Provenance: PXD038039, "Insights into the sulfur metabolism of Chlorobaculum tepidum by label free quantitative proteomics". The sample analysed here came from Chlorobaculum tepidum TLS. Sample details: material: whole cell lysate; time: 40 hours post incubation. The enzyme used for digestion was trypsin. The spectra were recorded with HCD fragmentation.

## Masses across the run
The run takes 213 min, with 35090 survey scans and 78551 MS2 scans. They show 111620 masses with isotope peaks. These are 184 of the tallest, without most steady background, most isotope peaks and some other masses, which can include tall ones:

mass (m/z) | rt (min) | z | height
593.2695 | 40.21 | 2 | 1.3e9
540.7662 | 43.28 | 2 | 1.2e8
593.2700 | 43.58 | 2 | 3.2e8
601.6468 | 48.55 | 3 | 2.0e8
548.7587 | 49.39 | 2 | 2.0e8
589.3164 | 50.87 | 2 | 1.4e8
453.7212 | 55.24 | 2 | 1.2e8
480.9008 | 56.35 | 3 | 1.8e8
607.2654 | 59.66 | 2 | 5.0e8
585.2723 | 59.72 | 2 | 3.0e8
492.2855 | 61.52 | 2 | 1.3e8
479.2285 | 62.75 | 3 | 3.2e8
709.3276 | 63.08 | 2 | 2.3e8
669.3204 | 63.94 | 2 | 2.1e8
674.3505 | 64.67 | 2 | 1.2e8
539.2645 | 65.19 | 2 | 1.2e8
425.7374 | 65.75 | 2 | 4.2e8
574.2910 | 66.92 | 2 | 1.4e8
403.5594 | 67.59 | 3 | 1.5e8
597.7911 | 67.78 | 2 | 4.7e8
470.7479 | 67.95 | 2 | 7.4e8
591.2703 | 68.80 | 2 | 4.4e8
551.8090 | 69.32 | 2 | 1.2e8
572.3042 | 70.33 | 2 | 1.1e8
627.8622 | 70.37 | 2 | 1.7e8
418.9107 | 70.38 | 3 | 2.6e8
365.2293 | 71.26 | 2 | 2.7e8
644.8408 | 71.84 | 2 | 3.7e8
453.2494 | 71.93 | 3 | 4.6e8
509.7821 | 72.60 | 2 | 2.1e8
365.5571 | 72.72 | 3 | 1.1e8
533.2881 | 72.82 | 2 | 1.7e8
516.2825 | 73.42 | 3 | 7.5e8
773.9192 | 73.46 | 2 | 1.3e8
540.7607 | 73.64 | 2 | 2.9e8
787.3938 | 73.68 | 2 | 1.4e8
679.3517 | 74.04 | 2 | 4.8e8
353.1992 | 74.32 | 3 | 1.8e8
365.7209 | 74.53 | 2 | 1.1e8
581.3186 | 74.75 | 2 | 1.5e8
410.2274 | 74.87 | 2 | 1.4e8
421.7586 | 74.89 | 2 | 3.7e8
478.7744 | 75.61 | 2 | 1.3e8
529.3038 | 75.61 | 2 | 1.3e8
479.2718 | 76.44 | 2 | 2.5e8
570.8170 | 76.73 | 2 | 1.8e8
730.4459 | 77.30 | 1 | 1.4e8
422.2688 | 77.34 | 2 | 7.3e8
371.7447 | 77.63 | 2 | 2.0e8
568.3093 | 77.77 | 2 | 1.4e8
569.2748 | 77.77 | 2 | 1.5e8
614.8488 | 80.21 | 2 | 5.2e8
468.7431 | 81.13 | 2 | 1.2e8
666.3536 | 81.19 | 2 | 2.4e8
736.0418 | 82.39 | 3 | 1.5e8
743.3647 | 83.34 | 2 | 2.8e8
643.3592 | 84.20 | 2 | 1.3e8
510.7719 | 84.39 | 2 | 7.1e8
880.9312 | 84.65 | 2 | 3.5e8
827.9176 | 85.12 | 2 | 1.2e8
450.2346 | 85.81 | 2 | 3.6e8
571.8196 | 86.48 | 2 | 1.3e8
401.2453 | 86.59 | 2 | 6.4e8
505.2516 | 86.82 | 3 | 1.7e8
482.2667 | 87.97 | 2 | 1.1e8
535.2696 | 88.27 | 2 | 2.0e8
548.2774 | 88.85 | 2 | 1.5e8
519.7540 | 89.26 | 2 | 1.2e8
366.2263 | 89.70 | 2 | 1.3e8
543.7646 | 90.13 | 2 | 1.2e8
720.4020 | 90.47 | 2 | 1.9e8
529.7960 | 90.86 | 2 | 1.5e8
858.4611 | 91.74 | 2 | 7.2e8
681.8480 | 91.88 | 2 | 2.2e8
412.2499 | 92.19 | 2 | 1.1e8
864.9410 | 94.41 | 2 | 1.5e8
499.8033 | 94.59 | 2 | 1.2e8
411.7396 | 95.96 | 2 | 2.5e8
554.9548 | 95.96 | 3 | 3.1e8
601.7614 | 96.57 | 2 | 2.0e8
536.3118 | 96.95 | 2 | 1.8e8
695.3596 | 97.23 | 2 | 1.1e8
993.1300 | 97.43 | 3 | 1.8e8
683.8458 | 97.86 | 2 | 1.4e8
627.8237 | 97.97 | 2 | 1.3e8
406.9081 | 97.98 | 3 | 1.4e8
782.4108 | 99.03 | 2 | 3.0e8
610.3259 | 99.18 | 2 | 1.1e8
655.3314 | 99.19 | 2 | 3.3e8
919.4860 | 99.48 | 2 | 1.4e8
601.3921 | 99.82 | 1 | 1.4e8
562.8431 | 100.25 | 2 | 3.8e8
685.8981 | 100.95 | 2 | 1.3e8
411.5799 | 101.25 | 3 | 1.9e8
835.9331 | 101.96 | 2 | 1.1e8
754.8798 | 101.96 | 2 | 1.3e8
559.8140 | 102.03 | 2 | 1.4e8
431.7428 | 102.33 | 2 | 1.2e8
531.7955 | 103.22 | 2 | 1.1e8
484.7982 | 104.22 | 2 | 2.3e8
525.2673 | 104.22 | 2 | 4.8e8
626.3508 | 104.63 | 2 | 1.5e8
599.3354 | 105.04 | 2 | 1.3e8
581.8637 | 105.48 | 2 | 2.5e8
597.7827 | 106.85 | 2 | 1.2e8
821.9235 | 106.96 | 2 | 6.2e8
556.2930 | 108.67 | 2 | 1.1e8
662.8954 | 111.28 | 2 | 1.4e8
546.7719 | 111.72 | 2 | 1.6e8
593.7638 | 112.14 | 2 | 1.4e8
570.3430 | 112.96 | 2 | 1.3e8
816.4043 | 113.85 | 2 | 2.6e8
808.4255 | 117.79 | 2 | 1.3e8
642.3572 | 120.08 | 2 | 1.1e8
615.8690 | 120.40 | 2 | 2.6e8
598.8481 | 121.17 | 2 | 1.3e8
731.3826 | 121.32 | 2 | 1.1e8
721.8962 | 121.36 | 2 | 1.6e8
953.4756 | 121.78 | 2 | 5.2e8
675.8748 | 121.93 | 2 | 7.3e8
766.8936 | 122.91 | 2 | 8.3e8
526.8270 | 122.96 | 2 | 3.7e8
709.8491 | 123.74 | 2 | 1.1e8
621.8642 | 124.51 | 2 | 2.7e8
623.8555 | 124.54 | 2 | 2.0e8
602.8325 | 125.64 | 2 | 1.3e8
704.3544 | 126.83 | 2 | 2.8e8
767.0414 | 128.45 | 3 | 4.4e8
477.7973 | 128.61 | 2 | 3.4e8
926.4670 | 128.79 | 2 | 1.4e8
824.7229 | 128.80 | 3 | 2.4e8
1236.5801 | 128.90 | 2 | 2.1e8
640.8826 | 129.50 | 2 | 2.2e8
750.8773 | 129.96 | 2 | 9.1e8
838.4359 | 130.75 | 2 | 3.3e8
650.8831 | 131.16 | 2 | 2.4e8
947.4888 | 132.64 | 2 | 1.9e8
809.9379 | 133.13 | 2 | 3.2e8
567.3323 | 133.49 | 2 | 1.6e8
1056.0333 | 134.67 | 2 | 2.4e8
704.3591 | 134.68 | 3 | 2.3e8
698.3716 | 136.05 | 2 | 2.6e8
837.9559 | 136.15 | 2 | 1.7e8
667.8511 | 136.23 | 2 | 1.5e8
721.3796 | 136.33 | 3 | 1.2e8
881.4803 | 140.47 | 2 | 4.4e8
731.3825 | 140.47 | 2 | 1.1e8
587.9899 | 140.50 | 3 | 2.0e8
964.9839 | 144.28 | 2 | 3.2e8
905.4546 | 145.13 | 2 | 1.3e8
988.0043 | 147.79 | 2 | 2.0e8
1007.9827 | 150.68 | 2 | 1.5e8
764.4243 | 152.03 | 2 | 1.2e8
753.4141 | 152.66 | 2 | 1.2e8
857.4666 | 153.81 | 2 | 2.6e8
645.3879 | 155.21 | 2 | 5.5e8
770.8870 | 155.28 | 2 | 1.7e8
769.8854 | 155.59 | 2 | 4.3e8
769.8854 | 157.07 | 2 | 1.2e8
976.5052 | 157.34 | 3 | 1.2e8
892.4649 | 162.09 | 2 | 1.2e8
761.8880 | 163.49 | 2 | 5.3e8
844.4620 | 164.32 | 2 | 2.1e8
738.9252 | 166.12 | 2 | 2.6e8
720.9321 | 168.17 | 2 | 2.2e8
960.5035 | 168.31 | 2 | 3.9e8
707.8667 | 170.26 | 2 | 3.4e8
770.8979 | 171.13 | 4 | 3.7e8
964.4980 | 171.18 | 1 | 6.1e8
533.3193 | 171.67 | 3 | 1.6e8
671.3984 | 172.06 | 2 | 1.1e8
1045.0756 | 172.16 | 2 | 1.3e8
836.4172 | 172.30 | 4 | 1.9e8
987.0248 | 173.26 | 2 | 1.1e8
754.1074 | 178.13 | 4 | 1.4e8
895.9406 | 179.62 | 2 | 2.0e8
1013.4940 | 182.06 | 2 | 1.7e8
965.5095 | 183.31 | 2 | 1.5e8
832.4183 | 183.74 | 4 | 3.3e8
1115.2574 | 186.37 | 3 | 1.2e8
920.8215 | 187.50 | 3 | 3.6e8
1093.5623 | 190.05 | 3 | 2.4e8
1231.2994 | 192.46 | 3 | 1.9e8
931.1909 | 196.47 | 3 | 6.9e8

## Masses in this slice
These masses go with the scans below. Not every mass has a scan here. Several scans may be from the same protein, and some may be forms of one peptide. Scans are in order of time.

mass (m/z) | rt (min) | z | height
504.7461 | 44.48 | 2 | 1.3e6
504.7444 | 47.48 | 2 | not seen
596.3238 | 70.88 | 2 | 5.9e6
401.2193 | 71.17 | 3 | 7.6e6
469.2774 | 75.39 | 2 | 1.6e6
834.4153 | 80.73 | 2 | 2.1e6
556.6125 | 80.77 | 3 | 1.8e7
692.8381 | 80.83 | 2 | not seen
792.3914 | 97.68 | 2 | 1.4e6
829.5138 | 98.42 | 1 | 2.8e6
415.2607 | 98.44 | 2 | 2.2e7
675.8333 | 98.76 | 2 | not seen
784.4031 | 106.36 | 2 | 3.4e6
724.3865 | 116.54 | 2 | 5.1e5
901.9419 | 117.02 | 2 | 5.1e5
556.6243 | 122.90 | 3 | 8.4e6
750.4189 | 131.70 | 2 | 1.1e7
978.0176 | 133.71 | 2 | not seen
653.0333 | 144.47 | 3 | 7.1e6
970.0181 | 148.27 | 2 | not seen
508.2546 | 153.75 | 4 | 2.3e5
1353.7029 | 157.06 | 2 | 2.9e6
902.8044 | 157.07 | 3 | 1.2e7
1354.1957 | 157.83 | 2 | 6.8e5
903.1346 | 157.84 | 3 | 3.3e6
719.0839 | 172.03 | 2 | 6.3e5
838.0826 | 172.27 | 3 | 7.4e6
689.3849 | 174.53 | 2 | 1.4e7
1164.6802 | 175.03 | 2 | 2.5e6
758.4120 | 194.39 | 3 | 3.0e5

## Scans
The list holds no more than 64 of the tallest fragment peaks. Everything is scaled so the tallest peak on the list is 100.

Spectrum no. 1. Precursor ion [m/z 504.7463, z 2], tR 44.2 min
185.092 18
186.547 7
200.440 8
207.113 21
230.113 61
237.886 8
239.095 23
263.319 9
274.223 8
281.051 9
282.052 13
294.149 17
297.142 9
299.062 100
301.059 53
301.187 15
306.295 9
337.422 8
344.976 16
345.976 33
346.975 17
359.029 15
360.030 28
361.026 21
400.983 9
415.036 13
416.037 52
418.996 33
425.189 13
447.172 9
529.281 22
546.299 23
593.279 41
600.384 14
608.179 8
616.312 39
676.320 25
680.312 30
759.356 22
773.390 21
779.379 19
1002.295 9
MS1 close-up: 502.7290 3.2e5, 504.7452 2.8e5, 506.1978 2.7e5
Putative peptide: TGAVSPAMM[Oxidation]K (85%) or TGAVSPAM[Oxidation]MK (10%)
The peaks do not settle the modification site.
Source protein: Dihydroxy-acid dehydratase (ilvD, Q8KER4)
Peak labels (best match):
185.092 18 unassigned
186.547 7 unassigned
200.440 8 unassigned
207.113 21 unassigned
230.113 61 b3
237.886 8 unassigned
239.095 23 unassigned
263.319 9 unassigned
274.223 8 unassigned
281.051 9 unassigned
282.052 13 unassigned
294.149 17 y2
297.142 9 y5^2
299.062 100 unassigned
301.059 53 unassigned
301.187 15 unassigned
306.295 9 unassigned
337.422 8 unassigned
344.976 16 unassigned
345.976 33 unassigned
346.975 17 unassigned
359.029 15 unassigned
360.030 28 unassigned
361.026 21 unassigned
400.983 9 unassigned
415.036 13 unassigned
416.037 52 unassigned
418.996 33 unassigned
425.189 13 y3
447.172 9 int. PAMM[Oxidation]
529.281 22 y5-CH4SO
546.299 23 unassigned
593.279 41 y5
600.384 14 unassigned
608.179 8 unassigned
616.312 39 y6-CH4SO
676.320 25 unassigned
680.312 30 y6
759.356 22 unassigned
773.390 21 unassigned
779.379 19 y7
1002.295 9 unassigned

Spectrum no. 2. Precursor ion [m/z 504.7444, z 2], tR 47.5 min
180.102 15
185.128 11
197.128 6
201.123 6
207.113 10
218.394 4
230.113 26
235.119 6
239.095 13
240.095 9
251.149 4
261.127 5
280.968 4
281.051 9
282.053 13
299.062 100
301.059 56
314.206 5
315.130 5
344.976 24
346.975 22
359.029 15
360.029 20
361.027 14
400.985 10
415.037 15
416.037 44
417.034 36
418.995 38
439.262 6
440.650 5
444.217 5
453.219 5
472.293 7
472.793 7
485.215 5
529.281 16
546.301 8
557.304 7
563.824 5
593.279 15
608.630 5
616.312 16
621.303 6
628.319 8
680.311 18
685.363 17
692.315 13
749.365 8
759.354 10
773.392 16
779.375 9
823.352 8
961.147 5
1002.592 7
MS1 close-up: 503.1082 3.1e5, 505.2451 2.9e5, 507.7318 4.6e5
The same precursor as scan 1, but 3 min later. A modification may sit on another residue here, which would move the fragments between the two sites. Shared peaks include scan 1's b3, y5, y6 and y7.
Putative peptide: TGAVSPAM[Oxidation]MK (55%) or TGAVSPAMM[Oxidation]K (35%)
The peaks do not settle the modification site.
Source protein: Dihydroxy-acid dehydratase (ilvD, Q8KER4)
Peak labels (best match):
180.102 15 unassigned
185.128 11 unassigned
197.128 6 unassigned
201.123 6 unassigned
207.113 10 unassigned
218.394 4 unassigned
230.113 26 b3
235.119 6 unassigned
239.095 13 unassigned
240.095 9 unassigned
251.149 4 unassigned
261.127 5 y2-NH3
280.968 4 unassigned
281.051 9 unassigned
282.053 13 unassigned
299.062 100 unassigned
301.059 56 unassigned
314.206 5 unassigned
315.130 5 unassigned
344.976 24 unassigned
346.975 22 unassigned
359.029 15 unassigned
360.029 20 unassigned
361.027 14 unassigned
400.985 10 unassigned
415.037 15 unassigned
416.037 44 unassigned
417.034 36 unassigned
418.995 38 unassigned
439.262 6 unassigned
440.650 5 unassigned
444.217 5 unassigned
453.219 5 unassigned
472.293 7 unassigned
472.793 7 unassigned
485.215 5 unassigned
529.281 16 y5-CH4SO
546.301 8 unassigned
557.304 7 unassigned
563.824 5 unassigned
593.279 15 y5
608.630 5 unassigned
616.312 16 y6-CH4SO
621.303 6 unassigned
628.319 8 unassigned
680.311 18 y6
685.363 17 unassigned
692.315 13 unassigned
749.365 8 unassigned
759.354 10 unassigned
773.392 16 unassigned
779.375 9 y7
823.352 8 unassigned
961.147 5 unassigned
1002.592 7 unassigned

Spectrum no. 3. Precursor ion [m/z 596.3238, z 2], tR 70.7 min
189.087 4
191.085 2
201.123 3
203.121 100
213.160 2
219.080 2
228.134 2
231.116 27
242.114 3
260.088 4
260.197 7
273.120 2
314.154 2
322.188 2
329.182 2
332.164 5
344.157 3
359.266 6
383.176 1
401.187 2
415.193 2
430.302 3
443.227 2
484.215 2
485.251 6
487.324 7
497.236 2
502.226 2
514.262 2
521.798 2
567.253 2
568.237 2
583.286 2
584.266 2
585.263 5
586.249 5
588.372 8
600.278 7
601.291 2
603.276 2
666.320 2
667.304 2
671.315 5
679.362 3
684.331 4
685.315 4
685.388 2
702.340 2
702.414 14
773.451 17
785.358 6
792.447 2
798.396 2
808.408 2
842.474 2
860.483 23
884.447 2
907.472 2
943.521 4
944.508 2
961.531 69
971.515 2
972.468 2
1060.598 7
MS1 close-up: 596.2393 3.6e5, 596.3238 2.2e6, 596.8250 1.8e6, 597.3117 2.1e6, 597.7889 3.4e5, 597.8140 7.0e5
Putative peptide: MVTSANTGAVLK (99%)
Source protein: Dihydroxy-acid dehydratase (ilvD, Q8KER4)
Peak labels:
189.087 4 int. TS
191.085 2 unassigned
201.123 3 int. VT
203.121 100 a2
213.160 2 int. VL
219.080 2 unassigned
228.134 2 int. GAV
231.116 27 b2
242.114 3 unassigned
260.088 4 unassigned
260.197 7 y2
273.120 2 int. SAN
314.154 2 b3-H2O
322.188 2 unassigned
329.182 2 int. TGAV
332.164 5 b3
344.157 3 int. ANTG
359.266 6 y3
383.176 1 unassigned
401.187 2 b4-H2O
415.193 2 unassigned
430.302 3 y4
443.227 2 unassigned
484.215 2 unassigned
485.251 6 unassigned
487.324 7 y5
497.236 2 unassigned
502.226 2 unassigned
514.262 2 unassigned
521.798 2 y11-H2O^2
567.253 2 unassigned
568.237 2 unassigned
583.286 2 unassigned
584.266 2 unassigned
585.263 5 unassigned
586.249 5 unassigned
588.372 8 y6
600.278 7 unassigned
601.291 2 unassigned
603.276 2 unassigned
666.320 2 unassigned
667.304 2 unassigned
671.315 5 unassigned
679.362 3 unassigned
684.331 4 unassigned
685.315 4 unassigned
685.388 2 y7-NH3
702.340 2 unassigned
702.414 14 y7
773.451 17 y8
785.358 6 unassigned
792.447 2 unassigned
798.396 2 unassigned
808.408 2 unassigned
842.474 2 y9-H2O
860.483 23 y9
884.447 2 unassigned
907.472 2 unassigned
943.521 4 y10-H2O
944.508 2 y10-NH3
961.531 69 y10
971.515 2 unassigned
972.468 2 unassigned
1060.598 7 y11

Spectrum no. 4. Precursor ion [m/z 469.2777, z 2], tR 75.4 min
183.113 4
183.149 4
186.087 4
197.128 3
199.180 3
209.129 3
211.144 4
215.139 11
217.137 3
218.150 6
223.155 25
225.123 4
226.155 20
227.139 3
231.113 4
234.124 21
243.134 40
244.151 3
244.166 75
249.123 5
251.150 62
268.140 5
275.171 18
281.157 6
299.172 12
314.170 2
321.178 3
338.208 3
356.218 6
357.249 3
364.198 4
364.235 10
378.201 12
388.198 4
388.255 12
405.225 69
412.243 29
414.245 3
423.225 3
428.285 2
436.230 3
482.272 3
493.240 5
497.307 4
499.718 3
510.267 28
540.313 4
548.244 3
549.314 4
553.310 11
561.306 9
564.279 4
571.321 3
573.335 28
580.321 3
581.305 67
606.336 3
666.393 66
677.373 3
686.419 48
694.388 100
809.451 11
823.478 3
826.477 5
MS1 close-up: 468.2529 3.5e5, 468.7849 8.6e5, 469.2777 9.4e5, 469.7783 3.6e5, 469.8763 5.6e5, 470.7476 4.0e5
Putative peptide: [Gln->pyro-Glu]-QRIEALPK (99%)
Source protein: Dihydroxy-acid dehydratase (ilvD, Q8KER4)
Peak labels:
183.113 4 unassigned
183.149 4 unassigned
186.087 4 unassigned
197.128 3 unassigned
199.180 3 unassigned
209.129 3 unassigned
211.144 4 unassigned
215.139 11 unassigned
217.137 3 unassigned
218.150 6 unassigned
223.155 25 unassigned
225.123 4 unassigned
226.155 20 y2-H2O
227.139 3 y2-NH3
231.113 4 unassigned
234.124 21 unassigned
243.134 40 unassigned
244.151 3 unassigned
244.166 75 y2
249.123 5 unassigned
251.150 62 unassigned
268.140 5 b2
275.171 18 unassigned
281.157 6 unassigned
299.172 12 unassigned
314.170 2 int. IEA
321.178 3 unassigned
338.208 3 unassigned
356.218 6 unassigned
357.249 3 y3
364.198 4 b3-NH3
364.235 10 unassigned
378.201 12 unassigned
388.198 4 unassigned
388.255 12 unassigned
405.225 69 unassigned
412.243 29 unassigned
414.245 3 unassigned
423.225 3 unassigned
428.285 2 y4
436.230 3 unassigned
482.272 3 a4
493.240 5 b4-NH3
497.307 4 unassigned
499.718 3 unassigned
510.267 28 b4
540.313 4 unassigned
548.244 3 unassigned
549.314 4 unassigned
553.310 11 a5
561.306 9 unassigned
564.279 4 b5-NH3
571.321 3 unassigned
573.335 28 unassigned
580.321 3 unassigned
581.305 67 b5
606.336 3 unassigned
666.393 66 a6
677.373 3 unassigned
686.419 48 unassigned
694.388 100 b6
809.451 11 unassigned
823.478 3 unassigned
826.477 5 unassigned
Likely co-fragmented peptide: LHLGQIGAK, 2+, precursor 468.78. Ions: 218.15 [y2], 251.15 [b2], 275.17 [y3], 364.24 [b3], 388.26 [y4], 549.31 [b5], 573.34 [y6], 686.42 [y7], 823.48 [y8]

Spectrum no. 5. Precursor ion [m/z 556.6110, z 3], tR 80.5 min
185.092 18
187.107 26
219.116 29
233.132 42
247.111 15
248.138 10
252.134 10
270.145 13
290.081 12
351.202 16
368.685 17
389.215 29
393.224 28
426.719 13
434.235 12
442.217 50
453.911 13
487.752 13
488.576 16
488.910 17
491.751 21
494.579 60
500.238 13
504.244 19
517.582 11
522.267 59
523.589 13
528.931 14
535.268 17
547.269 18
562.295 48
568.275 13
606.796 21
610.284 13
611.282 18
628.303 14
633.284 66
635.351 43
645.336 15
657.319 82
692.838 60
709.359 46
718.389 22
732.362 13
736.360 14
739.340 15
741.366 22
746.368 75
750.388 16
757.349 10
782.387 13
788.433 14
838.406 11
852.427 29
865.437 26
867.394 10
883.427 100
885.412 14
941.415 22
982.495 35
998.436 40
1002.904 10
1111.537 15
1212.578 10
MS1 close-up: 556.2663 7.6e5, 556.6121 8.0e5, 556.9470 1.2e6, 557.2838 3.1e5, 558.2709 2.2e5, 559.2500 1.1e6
Putative peptide: VSPATTEVHIEDVDR (99%)
Source protein: Dihydroxy-acid dehydratase (ilvD, Q8KER4)
Peak labels:
185.092 18 int. SP
187.107 26 b2
219.116 29 unassigned
233.132 42 unassigned
247.111 15 unassigned
248.138 10 unassigned
252.134 10 int. PAT-H2O
270.145 13 int. PAT
290.081 12 unassigned
351.202 16 unassigned
368.685 17 unassigned
389.215 29 y3
393.224 28 unassigned
426.719 13 unassigned
434.235 12 unassigned
442.217 50 y7^2
453.911 13 unassigned
487.752 13 unassigned
488.576 16 unassigned
488.910 17 unassigned
491.751 21 y8^2
494.579 60 y13^3
500.238 13 int. PATTE
504.244 19 y4
517.582 11 unassigned
522.267 59 unassigned
523.589 13 y14^3
528.931 14 unassigned
535.268 17 unassigned
547.269 18 y9-H2O^2
562.295 48 unassigned
568.275 13 unassigned
606.796 21 y10^2
610.284 13 unassigned
611.282 18 unassigned
628.303 14 unassigned
633.284 66 y5
635.351 43 unassigned
645.336 15 unassigned
657.319 82 y11^2
692.838 60 y12^2
709.359 46 unassigned
718.389 22 unassigned
732.362 13 y13-H2O^2
736.360 14 unassigned
739.340 15 unassigned
741.366 22 y13^2
746.368 75 y6
750.388 16 unassigned
757.349 10 unassigned
782.387 13 unassigned
788.433 14 unassigned
838.406 11 unassigned
852.427 29 unassigned
865.437 26 unassigned
867.394 10 unassigned
883.427 100 y7
885.412 14 unassigned
941.415 22 unassigned
982.495 35 y8
998.436 40 unassigned
1002.904 10 unassigned
1111.537 15 y9
1212.578 10 y10
Likely co-fragmented peptide: EDIRDQQM[Oxidation]IEAFR, 3+, precursor 556.27. Ions: 393.22 [y3], 522.27 [y4], 635.35 [y5], 757.35 [b6], 782.39 [y6], 885.41 [b7]

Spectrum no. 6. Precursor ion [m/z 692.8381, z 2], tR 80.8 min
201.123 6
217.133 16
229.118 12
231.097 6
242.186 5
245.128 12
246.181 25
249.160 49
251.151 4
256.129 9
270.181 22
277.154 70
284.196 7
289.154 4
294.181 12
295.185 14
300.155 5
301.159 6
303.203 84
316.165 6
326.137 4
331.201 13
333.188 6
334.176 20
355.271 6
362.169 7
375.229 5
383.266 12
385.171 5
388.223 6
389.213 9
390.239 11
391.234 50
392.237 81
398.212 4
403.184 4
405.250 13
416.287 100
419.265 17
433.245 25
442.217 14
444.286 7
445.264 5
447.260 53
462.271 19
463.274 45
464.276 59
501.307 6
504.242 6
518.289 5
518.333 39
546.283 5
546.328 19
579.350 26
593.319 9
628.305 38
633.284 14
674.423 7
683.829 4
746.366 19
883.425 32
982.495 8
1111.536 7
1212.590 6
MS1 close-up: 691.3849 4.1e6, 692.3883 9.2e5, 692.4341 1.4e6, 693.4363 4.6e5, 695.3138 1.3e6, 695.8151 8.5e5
Against scan 5, the neutral mass is about 283.15 Da lighter. Recurring here: scan 5's y4, y5, y6, y7, y7^2, y8, y9 and y10.
Putative peptide: ATTEVHIEDVDR (90%)
Source protein: Dihydroxy-acid dehydratase (ilvD, Q8KER4)
Peak labels:
201.123 6 unassigned
217.133 16 unassigned
229.118 12 unassigned
231.097 6 unassigned
242.186 5 unassigned
245.128 12 unassigned
246.181 25 unassigned
249.160 49 unassigned
251.151 4 unassigned
256.129 9 b3-H2O
270.181 22 unassigned
277.154 70 unassigned
284.196 7 unassigned
289.154 4 unassigned
294.181 12 unassigned
295.185 14 unassigned
300.155 5 unassigned
301.159 6 unassigned
303.203 84 unassigned
316.165 6 unassigned
326.137 4 unassigned
331.201 13 unassigned
333.188 6 unassigned
334.176 20 unassigned
355.271 6 unassigned
362.169 7 unassigned
375.229 5 unassigned
383.266 12 unassigned
385.171 5 b4-H2O
388.223 6 unassigned
389.213 9 y3
390.239 11 unassigned
391.234 50 unassigned
392.237 81 unassigned
398.212 4 unassigned
403.184 4 b4
405.250 13 unassigned
416.287 100 unassigned
419.265 17 unassigned
433.245 25 unassigned
442.217 14 y7^2
444.286 7 unassigned
445.264 5 unassigned
447.260 53 unassigned
462.271 19 unassigned
463.274 45 unassigned
464.276 59 unassigned
501.307 6 unassigned
504.242 6 y4
518.289 5 unassigned
518.333 39 unassigned
546.283 5 unassigned
546.328 19 unassigned
579.350 26 unassigned
593.319 9 unassigned
628.305 38 unassigned
633.284 14 y5
674.423 7 unassigned
683.829 4 precursor-H2O^2
746.366 19 y6
883.425 32 y7
982.495 8 y8
1111.536 7 y9
1212.590 6 y10

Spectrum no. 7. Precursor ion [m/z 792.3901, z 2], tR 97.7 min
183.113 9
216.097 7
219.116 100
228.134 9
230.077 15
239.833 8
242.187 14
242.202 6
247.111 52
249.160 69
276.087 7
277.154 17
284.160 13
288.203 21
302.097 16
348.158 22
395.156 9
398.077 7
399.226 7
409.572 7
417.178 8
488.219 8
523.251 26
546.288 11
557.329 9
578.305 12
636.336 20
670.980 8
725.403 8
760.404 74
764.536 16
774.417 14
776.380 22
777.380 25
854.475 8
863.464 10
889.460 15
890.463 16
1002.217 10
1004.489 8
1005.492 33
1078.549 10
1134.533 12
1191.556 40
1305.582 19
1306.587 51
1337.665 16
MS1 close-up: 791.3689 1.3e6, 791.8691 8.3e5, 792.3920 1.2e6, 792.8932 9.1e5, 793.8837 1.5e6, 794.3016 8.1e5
Putative peptide: M[Oxidation]VTSANTGAVLKNDF (99%)
Source protein: Dihydroxy-acid dehydratase (ilvD, Q8KER4)
Peak labels:
183.113 9 b2-CH4SO
216.097 7 unassigned
219.116 100 a2
228.134 9 int. GAV
230.077 15 unassigned
239.833 8 unassigned
242.187 14 unassigned
242.202 6 unassigned
247.111 52 b2
249.160 69 unassigned
276.087 7 unassigned
277.154 17 unassigned
284.160 13 b3-CH4SO
288.203 21 unassigned
302.097 16 unassigned
348.158 22 b3
395.156 9 y3
398.077 7 unassigned
399.226 7 unassigned
409.572 7 unassigned
417.178 8 b4-H2O
488.219 8 b5-H2O
523.251 26 y4
546.288 11 unassigned
557.329 9 unassigned
578.305 12 unassigned
636.336 20 y5
670.980 8 unassigned
725.403 8 unassigned
760.404 74 unassigned
764.536 16 unassigned
774.417 14 unassigned
776.380 22 unassigned
777.380 25 unassigned
854.475 8 unassigned
863.464 10 y8
889.460 15 unassigned
890.463 16 unassigned
1002.217 10 unassigned
1004.489 8 unassigned
1005.492 33 unassigned
1078.549 10 y10
1134.533 12 unassigned
1191.556 40 unassigned
1305.582 19 unassigned
1306.587 51 unassigned
1337.665 16 y13

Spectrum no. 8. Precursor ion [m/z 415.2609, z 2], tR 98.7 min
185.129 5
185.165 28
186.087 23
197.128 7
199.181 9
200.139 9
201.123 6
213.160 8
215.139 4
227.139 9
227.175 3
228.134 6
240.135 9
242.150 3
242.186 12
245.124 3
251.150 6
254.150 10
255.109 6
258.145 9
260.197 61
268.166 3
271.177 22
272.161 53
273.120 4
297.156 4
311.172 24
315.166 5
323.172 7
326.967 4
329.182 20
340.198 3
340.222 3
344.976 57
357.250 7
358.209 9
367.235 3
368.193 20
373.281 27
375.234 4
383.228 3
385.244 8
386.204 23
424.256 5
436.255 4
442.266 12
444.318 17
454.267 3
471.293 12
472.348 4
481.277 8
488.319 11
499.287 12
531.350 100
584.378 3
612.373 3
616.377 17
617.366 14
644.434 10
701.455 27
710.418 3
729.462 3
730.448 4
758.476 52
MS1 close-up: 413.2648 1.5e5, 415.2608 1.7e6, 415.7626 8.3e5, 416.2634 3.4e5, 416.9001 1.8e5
Putative peptide: AGGISAILK (99%)
Source protein: Dihydroxy-acid dehydratase (ilvD, Q8KER4)
Peak labels:
185.129 5 int. AI
185.165 28 unassigned
186.087 23 b3
197.128 7 unassigned
199.181 9 int. IL-CO
200.139 9 unassigned
201.123 6 int. IS
213.160 8 unassigned
215.139 4 unassigned
227.139 9 unassigned
227.175 3 int. IL
228.134 6 int. GGI
240.135 9 int. GIS-H2O
242.150 3 unassigned
242.186 12 y2-H2O
245.124 3 unassigned
251.150 6 unassigned
254.150 10 int. ISA-H2O
255.109 6 unassigned
258.145 9 int. GIS
260.197 61 y2
268.166 3 unassigned
271.177 22 unassigned
272.161 53 int. ISA
273.120 4 unassigned
297.156 4 unassigned
311.172 24 unassigned
315.166 5 int. GGIS
323.172 7 unassigned
326.967 4 unassigned
329.182 20 int. GISA
340.198 3 unassigned
340.222 3 unassigned
344.976 57 unassigned
357.250 7 unassigned
358.209 9 a5
367.235 3 unassigned
368.193 20 b5-H2O
373.281 27 y3
375.234 4 unassigned
383.228 3 unassigned
385.244 8 int. ISAI
386.204 23 b5
424.256 5 unassigned
436.255 4 unassigned
442.266 12 unassigned
444.318 17 y4
454.267 3 unassigned
471.293 12 unassigned
472.348 4 unassigned
481.277 8 unassigned
488.319 11 unassigned
499.287 12 unassigned
531.350 100 y5
584.378 3 unassigned
612.373 3 unassigned
616.377 17 unassigned
617.366 14 unassigned
644.434 10 y6
701.455 27 y7
710.418 3 unassigned
729.462 3 unassigned
730.448 4 unassigned
758.476 52 y8

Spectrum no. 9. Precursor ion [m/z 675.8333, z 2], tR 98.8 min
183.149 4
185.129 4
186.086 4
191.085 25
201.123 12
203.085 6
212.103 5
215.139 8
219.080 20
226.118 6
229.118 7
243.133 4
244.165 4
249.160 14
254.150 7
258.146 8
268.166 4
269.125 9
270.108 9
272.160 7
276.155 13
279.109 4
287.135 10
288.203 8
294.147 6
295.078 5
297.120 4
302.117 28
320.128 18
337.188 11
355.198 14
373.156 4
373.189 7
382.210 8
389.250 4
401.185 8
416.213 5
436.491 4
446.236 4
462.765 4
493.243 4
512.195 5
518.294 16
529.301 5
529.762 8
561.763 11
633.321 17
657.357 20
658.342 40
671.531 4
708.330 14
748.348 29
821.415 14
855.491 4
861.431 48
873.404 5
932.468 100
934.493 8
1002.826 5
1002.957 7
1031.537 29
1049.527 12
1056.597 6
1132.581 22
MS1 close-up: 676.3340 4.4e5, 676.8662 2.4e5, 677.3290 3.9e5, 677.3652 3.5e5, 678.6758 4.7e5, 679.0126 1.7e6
Putative peptide: SMTVALDDETIR (99%)
Source protein: Dihydroxy-acid dehydratase (ilvD, Q8KER4)
Peak labels:
183.149 4 unassigned
185.129 4 int. AL
186.086 4 unassigned
191.085 25 a2
201.123 12 int. TV
203.085 6 unassigned
212.103 5 unassigned
215.139 8 int. TI
219.080 20 b2
226.118 6 unassigned
229.118 7 int. LD
243.133 4 unassigned
244.165 4 unassigned
249.160 14 unassigned
254.150 7 int. TVA-H2O
258.146 8 unassigned
268.166 4 unassigned
269.125 9 unassigned
270.108 9 unassigned
272.160 7 int. TVA
276.155 13 unassigned
279.109 4 unassigned
287.135 10 unassigned
288.203 8 y2
294.147 6 unassigned
295.078 5 unassigned
297.120 4 unassigned
302.117 28 b3-H2O
320.128 18 b3
337.188 11 unassigned
355.198 14 unassigned
373.156 4 unassigned
373.189 7 unassigned
382.210 8 unassigned
389.250 4 y3
401.185 8 b4-H2O
416.213 5 unassigned
436.491 4 unassigned
446.236 4 unassigned
462.765 4 unassigned
493.243 4 unassigned
512.195 5 unassigned
518.294 16 y4
529.301 5 unassigned
529.762 8 unassigned
561.763 11 unassigned
633.321 17 y5
657.357 20 unassigned
658.342 40 unassigned
671.531 4 unassigned
708.330 14 unassigned
748.348 29 y6
821.415 14 unassigned
855.491 4 unassigned
861.431 48 y7
873.404 5 unassigned
932.468 100 y8
934.493 8 unassigned
1002.826 5 unassigned
1002.957 7 unassigned
1031.537 29 y9
1049.527 12 unassigned
1056.597 6 unassigned
1132.581 22 y10

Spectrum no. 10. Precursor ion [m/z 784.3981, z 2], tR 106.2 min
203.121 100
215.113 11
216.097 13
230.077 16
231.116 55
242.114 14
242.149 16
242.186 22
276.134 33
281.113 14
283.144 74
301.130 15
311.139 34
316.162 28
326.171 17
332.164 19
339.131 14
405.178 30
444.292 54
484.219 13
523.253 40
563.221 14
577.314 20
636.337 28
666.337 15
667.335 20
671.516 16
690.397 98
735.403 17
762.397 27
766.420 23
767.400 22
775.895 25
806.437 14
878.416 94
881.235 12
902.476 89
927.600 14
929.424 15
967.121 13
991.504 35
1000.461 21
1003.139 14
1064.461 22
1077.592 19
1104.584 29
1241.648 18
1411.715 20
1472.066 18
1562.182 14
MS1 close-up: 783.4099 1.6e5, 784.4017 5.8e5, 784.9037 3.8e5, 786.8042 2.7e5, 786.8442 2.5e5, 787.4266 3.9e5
Against scan 3, this peptide measures about 376.15 Da heavier. Recurring here: scan 3's b2 and b3. Shifted by that mass: scan 3's y2 to 636.34 (y5 here), y3 to 735.40 (y6 here), y4 to 806.44 (y7 here).
Putative peptide: MVTSANTGAVLKNDF (90%)
Source protein: Dihydroxy-acid dehydratase (ilvD, Q8KER4)
Peak labels:
203.121 100 a2
215.113 11 unassigned
216.097 13 unassigned
230.077 16 unassigned
231.116 55 b2
242.114 14 unassigned
242.149 16 unassigned
242.186 22 unassigned
276.134 33 unassigned
281.113 14 y2
283.144 74 unassigned
301.130 15 unassigned
311.139 34 unassigned
316.162 28 unassigned
326.171 17 unassigned
332.164 19 b3
339.131 14 unassigned
405.178 30 unassigned
444.292 54 unassigned
484.219 13 unassigned
523.253 40 y4
563.221 14 unassigned
577.314 20 unassigned
636.337 28 y5
666.337 15 unassigned
667.335 20 unassigned
671.516 16 unassigned
690.397 98 unassigned
735.403 17 y6
762.397 27 unassigned
766.420 23 unassigned
767.400 22 unassigned
775.895 25 unassigned
806.437 14 y7
878.416 94 unassigned
881.235 12 unassigned
902.476 89 unassigned
927.600 14 unassigned
929.424 15 unassigned
967.121 13 unassigned
991.504 35 unassigned
1000.461 21 unassigned
1003.139 14 unassigned
1064.461 22 unassigned
1077.592 19 unassigned
1104.584 29 unassigned
1241.648 18 unassigned
1411.715 20 unassigned
1472.066 18 unassigned
1562.182 14 unassigned

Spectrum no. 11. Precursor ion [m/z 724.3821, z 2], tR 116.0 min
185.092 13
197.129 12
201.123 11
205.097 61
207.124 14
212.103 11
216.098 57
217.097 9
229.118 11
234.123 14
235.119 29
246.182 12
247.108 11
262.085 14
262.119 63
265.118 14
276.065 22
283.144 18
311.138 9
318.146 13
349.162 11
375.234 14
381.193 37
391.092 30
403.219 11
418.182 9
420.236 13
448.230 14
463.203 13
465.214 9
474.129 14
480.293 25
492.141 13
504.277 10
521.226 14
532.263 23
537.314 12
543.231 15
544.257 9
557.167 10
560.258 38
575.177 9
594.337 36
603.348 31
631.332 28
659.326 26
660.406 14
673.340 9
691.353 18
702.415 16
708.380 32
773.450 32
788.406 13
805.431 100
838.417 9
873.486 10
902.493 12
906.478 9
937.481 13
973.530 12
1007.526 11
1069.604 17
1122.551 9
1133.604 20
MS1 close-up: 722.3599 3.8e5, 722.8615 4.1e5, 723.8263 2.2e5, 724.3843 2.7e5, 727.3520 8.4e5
Putative peptide: TNVPVVFVSGGPM[Oxidation]K (90%)
Source protein: Dihydroxy-acid dehydratase (ilvD, Q8KER4)
Peak labels:
185.092 13 unassigned
197.129 12 unassigned
201.123 11 unassigned
205.097 61 unassigned
207.124 14 unassigned
212.103 11 unassigned
216.098 57 b2
217.097 9 unassigned
229.118 11 unassigned
234.123 14 unassigned
235.119 29 unassigned
246.182 12 unassigned
247.108 11 unassigned
262.085 14 unassigned
262.119 63 unassigned
265.118 14 unassigned
276.065 22 unassigned
283.144 18 unassigned
311.138 9 unassigned
318.146 13 unassigned
349.162 11 unassigned
375.234 14 unassigned
381.193 37 unassigned
391.092 30 unassigned
403.219 11 unassigned
418.182 9 unassigned
420.236 13 unassigned
448.230 14 y4
463.203 13 unassigned
465.214 9 unassigned
474.129 14 unassigned
480.293 25 unassigned
492.141 13 unassigned
504.277 10 unassigned
521.226 14 unassigned
532.263 23 unassigned
537.314 12 unassigned
543.231 15 unassigned
544.257 9 unassigned
557.167 10 unassigned
560.258 38 unassigned
575.177 9 unassigned
594.337 36 unassigned
603.348 31 unassigned
631.332 28 unassigned
659.326 26 unassigned
660.406 14 unassigned
673.340 9 y7-H2O
691.353 18 y7
702.415 16 unassigned
708.380 32 unassigned
773.450 32 unassigned
788.406 13 unassigned
805.431 100 unassigned
838.417 9 y8
873.486 10 y9-CH4SO
902.493 12 unassigned
906.478 9 unassigned
937.481 13 y9
973.530 12 unassigned
1007.526 11 unassigned
1069.604 17 y11-CH4SO
1122.551 9 unassigned
1133.604 20 y11
Likely co-fragmented peptide: LDPPGNSM[Oxidation]QGANAEAVVESLR, 3+, precursor 724.35. Ions: 229.12 [b2], 375.23 [y3], 504.28 [y4], 603.35 [y5], 702.42 [y6], 773.45 [y7], 902.49 [y8], 973.53 [y9]

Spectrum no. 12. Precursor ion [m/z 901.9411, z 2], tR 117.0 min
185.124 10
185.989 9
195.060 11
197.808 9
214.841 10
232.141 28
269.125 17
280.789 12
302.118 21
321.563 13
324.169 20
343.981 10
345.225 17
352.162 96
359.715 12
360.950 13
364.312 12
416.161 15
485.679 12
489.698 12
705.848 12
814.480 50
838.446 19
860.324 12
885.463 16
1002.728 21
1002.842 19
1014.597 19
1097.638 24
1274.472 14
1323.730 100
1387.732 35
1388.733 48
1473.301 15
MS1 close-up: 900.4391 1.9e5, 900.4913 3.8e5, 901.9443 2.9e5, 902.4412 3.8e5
Putative peptide: GGPGM[Oxidation]PEM[Oxidation]LSPTSAIIGR (90%)
Source protein: Dihydroxy-acid dehydratase (ilvD, Q8KER4)
Peak labels:
185.124 10 unassigned
185.989 9 unassigned
195.060 11 unassigned
197.808 9 unassigned
214.841 10 unassigned
232.141 28 y2
269.125 17 b4
280.789 12 unassigned
302.118 21 int. PGM[Oxidation]
321.563 13 unassigned
324.169 20 unassigned
343.981 10 unassigned
345.225 17 y3
352.162 96 b5-CH4SO
359.715 12 unassigned
360.950 13 unassigned
364.312 12 unassigned
416.161 15 b5
485.679 12 unassigned
489.698 12 unassigned
705.848 12 unassigned
814.480 50 y8
838.446 19 unassigned
860.324 12 unassigned
885.463 16 unassigned
1002.728 21 unassigned
1002.842 19 unassigned
1014.597 19 y10
1097.638 24 y11-CH4SO
1274.472 14 unassigned
1323.730 100 y13-CH4SO
1387.732 35 y13
1388.733 48 y13 M+1
1473.301 15 unassigned

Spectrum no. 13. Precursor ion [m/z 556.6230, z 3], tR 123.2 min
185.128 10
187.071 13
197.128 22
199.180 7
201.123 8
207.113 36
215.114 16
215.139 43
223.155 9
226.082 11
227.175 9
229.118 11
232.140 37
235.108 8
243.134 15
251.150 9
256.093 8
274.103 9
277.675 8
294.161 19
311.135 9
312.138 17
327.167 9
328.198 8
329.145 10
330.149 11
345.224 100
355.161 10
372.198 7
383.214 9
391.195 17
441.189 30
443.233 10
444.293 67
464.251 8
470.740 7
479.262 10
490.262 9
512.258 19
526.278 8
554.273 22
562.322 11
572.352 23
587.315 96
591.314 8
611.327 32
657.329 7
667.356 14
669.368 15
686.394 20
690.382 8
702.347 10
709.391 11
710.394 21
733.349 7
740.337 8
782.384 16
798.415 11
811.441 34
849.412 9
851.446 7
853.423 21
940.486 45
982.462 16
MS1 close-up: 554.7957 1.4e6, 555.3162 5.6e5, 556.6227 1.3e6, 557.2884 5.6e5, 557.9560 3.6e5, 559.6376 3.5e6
Putative peptide: ELIADSVETVVEAHR (99%)
Source protein: Dihydroxy-acid dehydratase (ilvD, Q8KER4)
Peak labels:
185.128 10 unassigned
187.071 13 unassigned
197.128 22 unassigned
199.180 7 unassigned
201.123 8 unassigned
207.113 36 unassigned
215.114 16 unassigned
215.139 43 a2
223.155 9 unassigned
226.082 11 unassigned
227.175 9 unassigned
229.118 11 unassigned
232.140 37 unassigned
235.108 8 unassigned
243.134 15 b2
251.150 9 unassigned
256.093 8 unassigned
274.103 9 unassigned
277.675 8 unassigned
294.161 19 unassigned
311.135 9 unassigned
312.138 17 unassigned
327.167 9 unassigned
328.198 8 unassigned
329.145 10 unassigned
330.149 11 unassigned
345.224 100 unassigned
355.161 10 unassigned
372.198 7 unassigned
383.214 9 y3
391.195 17 unassigned
441.189 30 unassigned
443.233 10 unassigned
444.293 67 unassigned
464.251 8 unassigned
470.740 7 unassigned
479.262 10 unassigned
490.262 9 unassigned
512.258 19 y4
526.278 8 unassigned
554.273 22 unassigned
562.322 11 unassigned
572.352 23 unassigned
587.315 96 unassigned
591.314 8 unassigned
611.327 32 y5
657.329 7 unassigned
667.356 14 unassigned
669.368 15 unassigned
686.394 20 unassigned
690.382 8 unassigned
702.347 10 unassigned
709.391 11 unassigned
710.394 21 y6
733.349 7 unassigned
740.337 8 unassigned
782.384 16 unassigned
798.415 11 unassigned
811.441 34 y7
849.412 9 unassigned
851.446 7 unassigned
853.423 21 unassigned
940.486 45 y8
982.462 16 unassigned

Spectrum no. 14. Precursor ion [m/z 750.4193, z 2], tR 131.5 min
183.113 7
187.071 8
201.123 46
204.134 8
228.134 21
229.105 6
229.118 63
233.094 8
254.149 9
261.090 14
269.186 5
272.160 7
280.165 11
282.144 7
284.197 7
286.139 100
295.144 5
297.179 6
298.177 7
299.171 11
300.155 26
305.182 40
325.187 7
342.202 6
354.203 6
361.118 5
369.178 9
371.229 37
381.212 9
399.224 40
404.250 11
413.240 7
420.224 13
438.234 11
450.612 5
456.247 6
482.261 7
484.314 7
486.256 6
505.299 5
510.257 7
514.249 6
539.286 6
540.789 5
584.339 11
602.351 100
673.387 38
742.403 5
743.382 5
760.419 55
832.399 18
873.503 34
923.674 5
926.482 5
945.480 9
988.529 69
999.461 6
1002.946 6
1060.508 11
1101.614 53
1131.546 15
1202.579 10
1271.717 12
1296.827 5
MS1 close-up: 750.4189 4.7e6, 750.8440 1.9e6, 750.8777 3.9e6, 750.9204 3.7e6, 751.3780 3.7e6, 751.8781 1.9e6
Putative peptide: VEGLLDLSAPTVTGK (99%)
Source protein: Dihydroxy-acid dehydratase (ilvD, Q8KER4)
Peak labels:
183.113 7 unassigned
187.071 8 int. EG
201.123 46 a2
204.134 8 y2
228.134 21 unassigned
229.105 6 unassigned
229.118 63 b2
233.094 8 unassigned
254.149 9 int. LSA-H2O
261.090 14 unassigned
269.186 5 unassigned
272.160 7 int. LSA
280.165 11 int. PTV-H2O
282.144 7 int. EGL-H2O
284.197 7 int. GLL
286.139 100 b3
295.144 5 unassigned
297.179 6 unassigned
298.177 7 int. PTV
299.171 11 unassigned
300.155 26 int. EGL
305.182 40 y3
325.187 7 unassigned
342.202 6 int. LLD
354.203 6 unassigned
361.118 5 unassigned
369.178 9 unassigned
371.229 37 a4
381.212 9 b4-H2O
399.224 40 b4
404.250 11 y4
413.240 7 int. EGLL
420.224 13 unassigned
438.234 11 unassigned
450.612 5 unassigned
456.247 6 int. PTVTG
482.261 7 unassigned
484.314 7 unassigned
486.256 6 y10-NH3^2
505.299 5 y5
510.257 7 unassigned
514.249 6 unassigned
539.286 6 unassigned
540.789 5 unassigned
584.339 11 y6-H2O
602.351 100 y6
673.387 38 y7
742.403 5 y8-H2O
743.382 5 unassigned
760.419 55 y8
832.399 18 unassigned
873.503 34 y9
923.674 5 unassigned
926.482 5 unassigned
945.480 9 unassigned
988.529 69 y10
999.461 6 unassigned
1002.946 6 unassigned
1060.508 11 unassigned
1101.614 53 y11
1131.546 15 unassigned
1202.579 10 unassigned
1271.717 12 y13
1296.827 5 unassigned
Likely co-fragmented peptide: LNAAADLGNGYFFK, 2+, precursor 750.88. Ions: 228.13 [b2], 299.17 [b3], 832.40 [y7], 945.48 [y8], 1060.51 [b11], 1131.55 [y10], 1202.58 [y11]

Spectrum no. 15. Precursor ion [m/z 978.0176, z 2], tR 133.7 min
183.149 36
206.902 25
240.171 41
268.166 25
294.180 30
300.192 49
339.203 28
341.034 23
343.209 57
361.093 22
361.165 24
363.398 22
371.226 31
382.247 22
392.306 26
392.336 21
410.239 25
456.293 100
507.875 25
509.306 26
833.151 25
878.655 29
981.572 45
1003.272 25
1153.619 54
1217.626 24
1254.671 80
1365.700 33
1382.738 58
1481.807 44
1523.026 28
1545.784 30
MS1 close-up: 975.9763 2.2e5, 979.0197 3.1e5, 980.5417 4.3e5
Putative peptide: GPIAAVQTGDM[Oxidation]ITIDIPAR (90%)
Source protein: Dihydroxy-acid dehydratase (ilvD, Q8KER4)
Peak labels:
183.149 36 unassigned
206.902 25 unassigned
240.171 41 a3
268.166 25 b3
294.180 30 unassigned
300.192 49 unassigned
339.203 28 b4
341.034 23 unassigned
343.209 57 y3
361.093 22 unassigned
361.165 24 unassigned
363.398 22 unassigned
371.226 31 unassigned
382.247 22 a5
392.306 26 unassigned
392.336 21 unassigned
410.239 25 b5
456.293 100 y4
507.875 25 unassigned
509.306 26 b6
833.151 25 unassigned
878.655 29 unassigned
981.572 45 y9-CH4SO
1003.272 25 unassigned
1153.619 54 y11-CH4SO
1217.626 24 y11
1254.671 80 y12-CH4SO
1365.700 33 unassigned
1382.738 58 unassigned
1481.807 44 unassigned
1523.026 28 unassigned
1545.784 30 y14

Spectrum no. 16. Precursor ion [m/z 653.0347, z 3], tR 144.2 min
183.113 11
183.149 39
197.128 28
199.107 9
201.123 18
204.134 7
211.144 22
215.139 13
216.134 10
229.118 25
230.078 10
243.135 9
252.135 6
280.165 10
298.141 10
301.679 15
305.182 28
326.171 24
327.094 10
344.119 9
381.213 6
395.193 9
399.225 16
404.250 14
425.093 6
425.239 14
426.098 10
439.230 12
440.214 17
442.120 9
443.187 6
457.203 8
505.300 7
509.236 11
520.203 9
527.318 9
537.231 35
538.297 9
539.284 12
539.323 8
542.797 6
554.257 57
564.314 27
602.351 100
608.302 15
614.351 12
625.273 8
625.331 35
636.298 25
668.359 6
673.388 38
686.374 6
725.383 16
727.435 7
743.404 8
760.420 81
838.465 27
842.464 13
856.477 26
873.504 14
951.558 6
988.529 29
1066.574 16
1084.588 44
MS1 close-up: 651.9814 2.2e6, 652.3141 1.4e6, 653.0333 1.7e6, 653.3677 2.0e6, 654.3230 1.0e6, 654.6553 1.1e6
Against scan 14, the neutral mass is about 457.26 Da heavier. Shared peaks include scan 14's y3, y4, y5, y6, y7, y8, y9 and y10. Shifted by that mass: that scan's b2 to 686.37 (b6 here), b4 to 856.48 (b8 here).
Putative peptide: ELSKVEGLLDLSAPTVTGK (99%)
Source protein: Dihydroxy-acid dehydratase (ilvD, Q8KER4)
Peak labels:
183.113 11 int. LS-H2O
183.149 39 unassigned
197.128 28 unassigned
199.107 9 int. PT
201.123 18 int. LS
204.134 7 y2
211.144 22 unassigned
215.139 13 a2
216.134 10 int. SK
229.118 25 int. VE
230.078 10 unassigned
243.135 9 b2
252.135 6 unassigned
280.165 10 unassigned
298.141 10 unassigned
301.679 15 y6^2
305.182 28 y3
326.171 24 unassigned
327.094 10 unassigned
344.119 9 unassigned
381.213 6 unassigned
395.193 9 unassigned
399.225 16 int. VEGL
404.250 14 y4
425.093 6 unassigned
425.239 14 unassigned
426.098 10 unassigned
439.230 12 unassigned
440.214 17 unassigned
442.120 9 unassigned
443.187 6 unassigned
457.203 8 unassigned
505.300 7 y5
509.236 11 unassigned
520.203 9 unassigned
527.318 9 unassigned
537.231 35 unassigned
538.297 9 unassigned
539.284 12 unassigned
539.323 8 b5-H2O
542.797 6 b10^2
554.257 57 unassigned
564.314 27 unassigned
602.351 100 y6
608.302 15 unassigned
614.351 12 unassigned
625.273 8 unassigned
625.331 35 unassigned
636.298 25 unassigned
668.359 6 b6-H2O
673.388 38 y7
686.374 6 b6
725.383 16 b7-H2O
727.435 7 unassigned
743.404 8 unassigned
760.420 81 y8
838.465 27 b8-H2O
842.464 13 unassigned
856.477 26 b8
873.504 14 y9
951.558 6 b9-H2O
988.529 29 y10
1066.574 16 b10-H2O
1084.588 44 b10

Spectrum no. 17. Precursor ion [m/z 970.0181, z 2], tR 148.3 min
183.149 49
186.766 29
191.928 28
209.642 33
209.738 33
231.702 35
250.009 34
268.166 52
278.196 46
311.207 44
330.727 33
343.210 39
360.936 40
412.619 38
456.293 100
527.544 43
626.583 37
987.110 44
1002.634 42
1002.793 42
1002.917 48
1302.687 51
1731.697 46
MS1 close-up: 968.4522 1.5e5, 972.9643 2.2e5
Compared with scan 15, the neutral mass is about 16.00 Da lighter. The peaks in common include scan 15's b3, y3 and y4.
Putative peptide: GPIAAVQTGDMITIDIPAR (60%) or anything else (40%)
Source protein: Dihydroxy-acid dehydratase (ilvD, Q8KER4), if the peptide is right
Peak labels:
183.149 49 unassigned
186.766 29 unassigned
191.928 28 unassigned
209.642 33 unassigned
209.738 33 unassigned
231.702 35 unassigned
250.009 34 unassigned
268.166 52 b3
278.196 46 unassigned
311.207 44 unassigned
330.727 33 unassigned
343.210 39 y3
360.936 40 unassigned
412.619 38 unassigned
456.293 100 y4
527.544 43 unassigned
626.583 37 unassigned
987.110 44 unassigned
1002.634 42 unassigned
1002.793 42 unassigned
1002.917 48 unassigned
1302.687 51 y12
1731.697 46 unassigned

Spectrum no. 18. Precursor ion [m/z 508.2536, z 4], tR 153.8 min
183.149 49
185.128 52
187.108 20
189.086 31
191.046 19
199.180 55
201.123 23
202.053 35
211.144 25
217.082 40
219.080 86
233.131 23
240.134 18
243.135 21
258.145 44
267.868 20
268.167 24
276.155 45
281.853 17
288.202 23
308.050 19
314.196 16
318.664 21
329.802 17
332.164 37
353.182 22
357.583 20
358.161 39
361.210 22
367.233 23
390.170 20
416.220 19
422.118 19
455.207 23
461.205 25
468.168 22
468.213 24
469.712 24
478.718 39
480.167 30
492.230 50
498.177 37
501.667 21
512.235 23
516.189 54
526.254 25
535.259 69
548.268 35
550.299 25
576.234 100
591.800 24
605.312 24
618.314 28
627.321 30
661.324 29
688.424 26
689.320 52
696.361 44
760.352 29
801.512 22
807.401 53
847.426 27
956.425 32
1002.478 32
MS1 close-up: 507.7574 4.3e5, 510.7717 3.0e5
Putative peptide: no reliable match

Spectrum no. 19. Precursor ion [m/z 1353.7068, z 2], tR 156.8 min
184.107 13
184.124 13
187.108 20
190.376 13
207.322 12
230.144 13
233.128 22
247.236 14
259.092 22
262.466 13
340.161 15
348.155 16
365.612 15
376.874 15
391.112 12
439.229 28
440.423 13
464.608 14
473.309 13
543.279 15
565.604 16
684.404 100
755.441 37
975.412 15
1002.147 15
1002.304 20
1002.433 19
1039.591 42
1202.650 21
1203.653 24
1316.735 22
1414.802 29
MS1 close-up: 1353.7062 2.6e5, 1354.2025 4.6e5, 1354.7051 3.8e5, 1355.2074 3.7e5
Putative peptide: SVEEPYSTTGGLAVLYGNLAPNGAVVK (90%)
Source protein: Dihydroxy-acid dehydratase (ilvD, Q8KER4)
Peak labels:
184.107 13 unassigned
184.124 13 unassigned
187.108 20 b2
190.376 13 unassigned
207.322 12 unassigned
230.144 13 unassigned
233.128 22 unassigned
247.236 14 unassigned
259.092 22 unassigned
262.466 13 unassigned
340.161 15 int. APNG
348.155 16 int. PYS
365.612 15 unassigned
376.874 15 unassigned
391.112 12 unassigned
439.229 28 int. PNGAV
440.423 13 unassigned
464.608 14 unassigned
473.309 13 y5
543.279 15 unassigned
565.604 16 unassigned
684.404 100 y7
755.441 37 y8
975.412 15 unassigned
1002.147 15 unassigned
1002.304 20 unassigned
1002.433 19 unassigned
1039.591 42 y11
1202.650 21 y12
1203.653 24 y12 M+1
1316.735 22 unassigned
1414.802 29 y14

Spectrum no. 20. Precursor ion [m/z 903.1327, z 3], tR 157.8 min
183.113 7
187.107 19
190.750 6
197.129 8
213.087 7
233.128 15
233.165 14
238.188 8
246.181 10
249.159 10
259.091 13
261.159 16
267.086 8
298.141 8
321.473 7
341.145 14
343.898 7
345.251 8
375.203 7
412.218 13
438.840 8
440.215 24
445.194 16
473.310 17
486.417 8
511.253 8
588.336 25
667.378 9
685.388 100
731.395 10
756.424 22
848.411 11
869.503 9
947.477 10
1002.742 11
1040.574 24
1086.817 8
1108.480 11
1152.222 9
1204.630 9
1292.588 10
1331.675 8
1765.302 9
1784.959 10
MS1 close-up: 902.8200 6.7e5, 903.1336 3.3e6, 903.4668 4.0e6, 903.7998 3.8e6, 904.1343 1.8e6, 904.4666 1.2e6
Relative to scan 19, this peptide measures about 0.98 Da heavier. Recurring here: scan 19's b2 and y5. Moved by the same mass: that scan's y7 to 685.39, y8 to 756.42, y11 to 1040.57.
Putative peptide: SVEEPYSTTGGLAVLYGNLAPN[Deamidated]GAVVK (90%)
Source protein: Dihydroxy-acid dehydratase (ilvD, Q8KER4)
Peak labels:
183.113 7 unassigned
187.107 19 b2
190.750 6 unassigned
197.129 8 unassigned
213.087 7 int. PN[Deamidated]
233.128 15 unassigned
233.165 14 unassigned
238.188 8 unassigned
246.181 10 y2
249.159 10 unassigned
259.091 13 int. EE
261.159 16 unassigned
267.086 8 unassigned
298.141 8 b3-H2O
321.473 7 unassigned
341.145 14 int. APN[Deamidated]G
343.898 7 unassigned
345.251 8 y3
375.203 7 unassigned
412.218 13 unassigned
438.840 8 unassigned
440.215 24 int. PN[Deamidated]GAV
445.194 16 b4
473.310 17 y5
486.417 8 unassigned
511.253 8 unassigned
588.336 25 y6
667.378 9 unassigned
685.388 100 y7
731.395 10 unassigned
756.424 22 y8
848.411 11 unassigned
869.503 9 y9
947.477 10 unassigned
1002.742 11 unassigned
1040.574 24 y11
1086.817 8 unassigned
1108.480 11 b11
1152.222 9 unassigned
1204.630 9 unassigned
1292.588 10 b13
1331.675 8 unassigned
1765.302 9 unassigned
1784.959 10 unassigned

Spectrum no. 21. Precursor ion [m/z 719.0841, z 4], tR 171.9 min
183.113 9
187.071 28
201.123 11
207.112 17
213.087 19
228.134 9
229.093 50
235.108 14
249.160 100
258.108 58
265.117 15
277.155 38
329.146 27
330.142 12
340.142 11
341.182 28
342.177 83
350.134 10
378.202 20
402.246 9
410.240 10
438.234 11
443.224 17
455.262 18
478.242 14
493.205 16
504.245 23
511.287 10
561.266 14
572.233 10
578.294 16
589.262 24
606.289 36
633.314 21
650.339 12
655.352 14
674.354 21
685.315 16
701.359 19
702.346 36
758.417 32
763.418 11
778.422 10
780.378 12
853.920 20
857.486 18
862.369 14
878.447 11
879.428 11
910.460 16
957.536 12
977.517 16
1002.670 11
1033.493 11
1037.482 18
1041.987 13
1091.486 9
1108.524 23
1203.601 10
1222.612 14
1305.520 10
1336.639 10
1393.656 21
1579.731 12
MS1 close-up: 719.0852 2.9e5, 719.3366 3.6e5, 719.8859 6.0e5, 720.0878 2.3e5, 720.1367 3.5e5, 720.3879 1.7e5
Putative peptide: no confident match

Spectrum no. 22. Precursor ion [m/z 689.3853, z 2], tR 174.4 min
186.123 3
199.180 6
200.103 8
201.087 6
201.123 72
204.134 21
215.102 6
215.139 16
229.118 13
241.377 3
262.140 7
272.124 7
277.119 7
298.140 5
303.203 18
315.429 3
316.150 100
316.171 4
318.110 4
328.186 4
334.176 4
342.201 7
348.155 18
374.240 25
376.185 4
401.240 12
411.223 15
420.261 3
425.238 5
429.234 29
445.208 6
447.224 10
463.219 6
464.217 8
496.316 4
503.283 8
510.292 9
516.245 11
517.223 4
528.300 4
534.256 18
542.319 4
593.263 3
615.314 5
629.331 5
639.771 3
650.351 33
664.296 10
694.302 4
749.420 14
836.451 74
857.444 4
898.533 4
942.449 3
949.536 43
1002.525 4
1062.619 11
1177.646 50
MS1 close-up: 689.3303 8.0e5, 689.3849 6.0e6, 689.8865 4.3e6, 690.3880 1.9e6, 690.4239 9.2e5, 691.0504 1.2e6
Putative peptide: TVDLISVFEAVGK (99%)
Source protein: Dihydroxy-acid dehydratase (ilvD, Q8KER4)
Peak labels:
186.123 3 y2-H2O
199.180 6 unassigned
200.103 8 unassigned
201.087 6 int. EA
201.123 72 b2
204.134 21 y2
215.102 6 int. VD
215.139 16 unassigned
229.118 13 int. DL
241.377 3 unassigned
262.140 7 unassigned
272.124 7 unassigned
277.119 7 int. FE
298.140 5 b3-H2O
303.203 18 y3
315.429 3 unassigned
316.150 100 b3
316.171 4 unassigned
318.110 4 unassigned
328.186 4 int. VDL
334.176 4 int. SVF
342.201 7 int. DLI
348.155 18 int. FEA
374.240 25 y4
376.185 4 int. VFE
401.240 12 a4
411.223 15 b4-H2O
420.261 3 unassigned
425.238 5 unassigned
429.234 29 b4
445.208 6 unassigned
447.224 10 int. VFEA
463.219 6 int. SVFE
464.217 8 unassigned
496.316 4 unassigned
503.283 8 y5
510.292 9 unassigned
516.245 11 unassigned
517.223 4 unassigned
528.300 4 unassigned
534.256 18 unassigned
542.319 4 b5
593.263 3 unassigned
615.314 5 unassigned
629.331 5 unassigned
639.771 3 unassigned
650.351 33 y6
664.296 10 unassigned
694.302 4 unassigned
749.420 14 y7
836.451 74 y8
857.444 4 unassigned
898.533 4 unassigned
942.449 3 unassigned
949.536 43 y9
1002.525 4 unassigned
1062.619 11 y10
1177.646 50 y11

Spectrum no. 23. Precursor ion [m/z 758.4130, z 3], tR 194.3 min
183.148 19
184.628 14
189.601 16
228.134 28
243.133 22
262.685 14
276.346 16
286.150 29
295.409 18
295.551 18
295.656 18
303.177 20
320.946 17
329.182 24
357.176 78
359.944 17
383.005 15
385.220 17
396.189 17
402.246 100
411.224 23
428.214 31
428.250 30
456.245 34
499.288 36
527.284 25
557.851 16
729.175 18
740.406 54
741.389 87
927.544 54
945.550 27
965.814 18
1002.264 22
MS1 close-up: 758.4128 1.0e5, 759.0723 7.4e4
Putative peptide: no peptide assigned

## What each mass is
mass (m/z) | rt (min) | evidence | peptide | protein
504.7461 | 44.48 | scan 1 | TGAVSPAMM[Oxidation]K (site uncertain) | ilvD
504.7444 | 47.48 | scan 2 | TGAVSPAM[Oxidation]MK (site uncertain) | ilvD
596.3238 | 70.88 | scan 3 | MVTSANTGAVLK | ilvD
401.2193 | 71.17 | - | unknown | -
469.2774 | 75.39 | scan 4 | [Gln->pyro-Glu]-QRIEALPK | ilvD
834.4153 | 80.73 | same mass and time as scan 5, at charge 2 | VSPATTEVHIEDVDR | ilvD
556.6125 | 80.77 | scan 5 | VSPATTEVHIEDVDR | ilvD
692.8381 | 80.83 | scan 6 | ATTEVHIEDVDR | ilvD
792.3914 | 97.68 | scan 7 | M[Oxidation]VTSANTGAVLKNDF | ilvD
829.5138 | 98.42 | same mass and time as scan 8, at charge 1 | AGGISAILK | ilvD
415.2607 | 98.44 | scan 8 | AGGISAILK | ilvD
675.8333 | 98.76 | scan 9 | SMTVALDDETIR | ilvD
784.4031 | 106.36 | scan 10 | MVTSANTGAVLKNDF | ilvD
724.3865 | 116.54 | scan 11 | TNVPVVFVSGGPM[Oxidation]K | ilvD
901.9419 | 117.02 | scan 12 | GGPGM[Oxidation]PEM[Oxidation]LSPTSAIIGR | ilvD
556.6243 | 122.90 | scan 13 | ELIADSVETVVEAHR | ilvD
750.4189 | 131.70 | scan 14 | VEGLLDLSAPTVTGK | ilvD
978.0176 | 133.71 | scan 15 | GPIAAVQTGDM[Oxidation]ITIDIPAR | ilvD
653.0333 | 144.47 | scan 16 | ELSKVEGLLDLSAPTVTGK | ilvD
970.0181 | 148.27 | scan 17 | GPIAAVQTGDMITIDIPAR (uncertain) | ilvD, if the peptide is right
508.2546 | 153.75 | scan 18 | unknown | -
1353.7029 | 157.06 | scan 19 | SVEEPYSTTGGLAVLYGNLAPNGAVVK | ilvD
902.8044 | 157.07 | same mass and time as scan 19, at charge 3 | SVEEPYSTTGGLAVLYGNLAPNGAVVK | ilvD
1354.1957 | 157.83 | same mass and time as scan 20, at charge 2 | SVEEPYSTTGGLAVLYGNLAPN[Deamidated]GAVVK | ilvD
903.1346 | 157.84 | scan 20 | SVEEPYSTTGGLAVLYGNLAPN[Deamidated]GAVVK | ilvD
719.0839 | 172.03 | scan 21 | unknown | -
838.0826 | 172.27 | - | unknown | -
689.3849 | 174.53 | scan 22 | TVDLISVFEAVGK | ilvD
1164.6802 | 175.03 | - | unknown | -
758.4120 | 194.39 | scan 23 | unknown | -

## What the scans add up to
- Scans 1, 2, 3, 4, 5, 6, 7, 8, 9, 10, 11, 12, 13, 14, 15, 16, 19, 20 and 22: 16 peptides of Dihydroxy-acid dehydratase (ilvD, Q8KER4). These scans cover residues 97-111, 135-148, 157-169, 306-348, 367-403, 441-458, 492-530 and 546-560 of its 560 residues. Scan 17 may belong here too.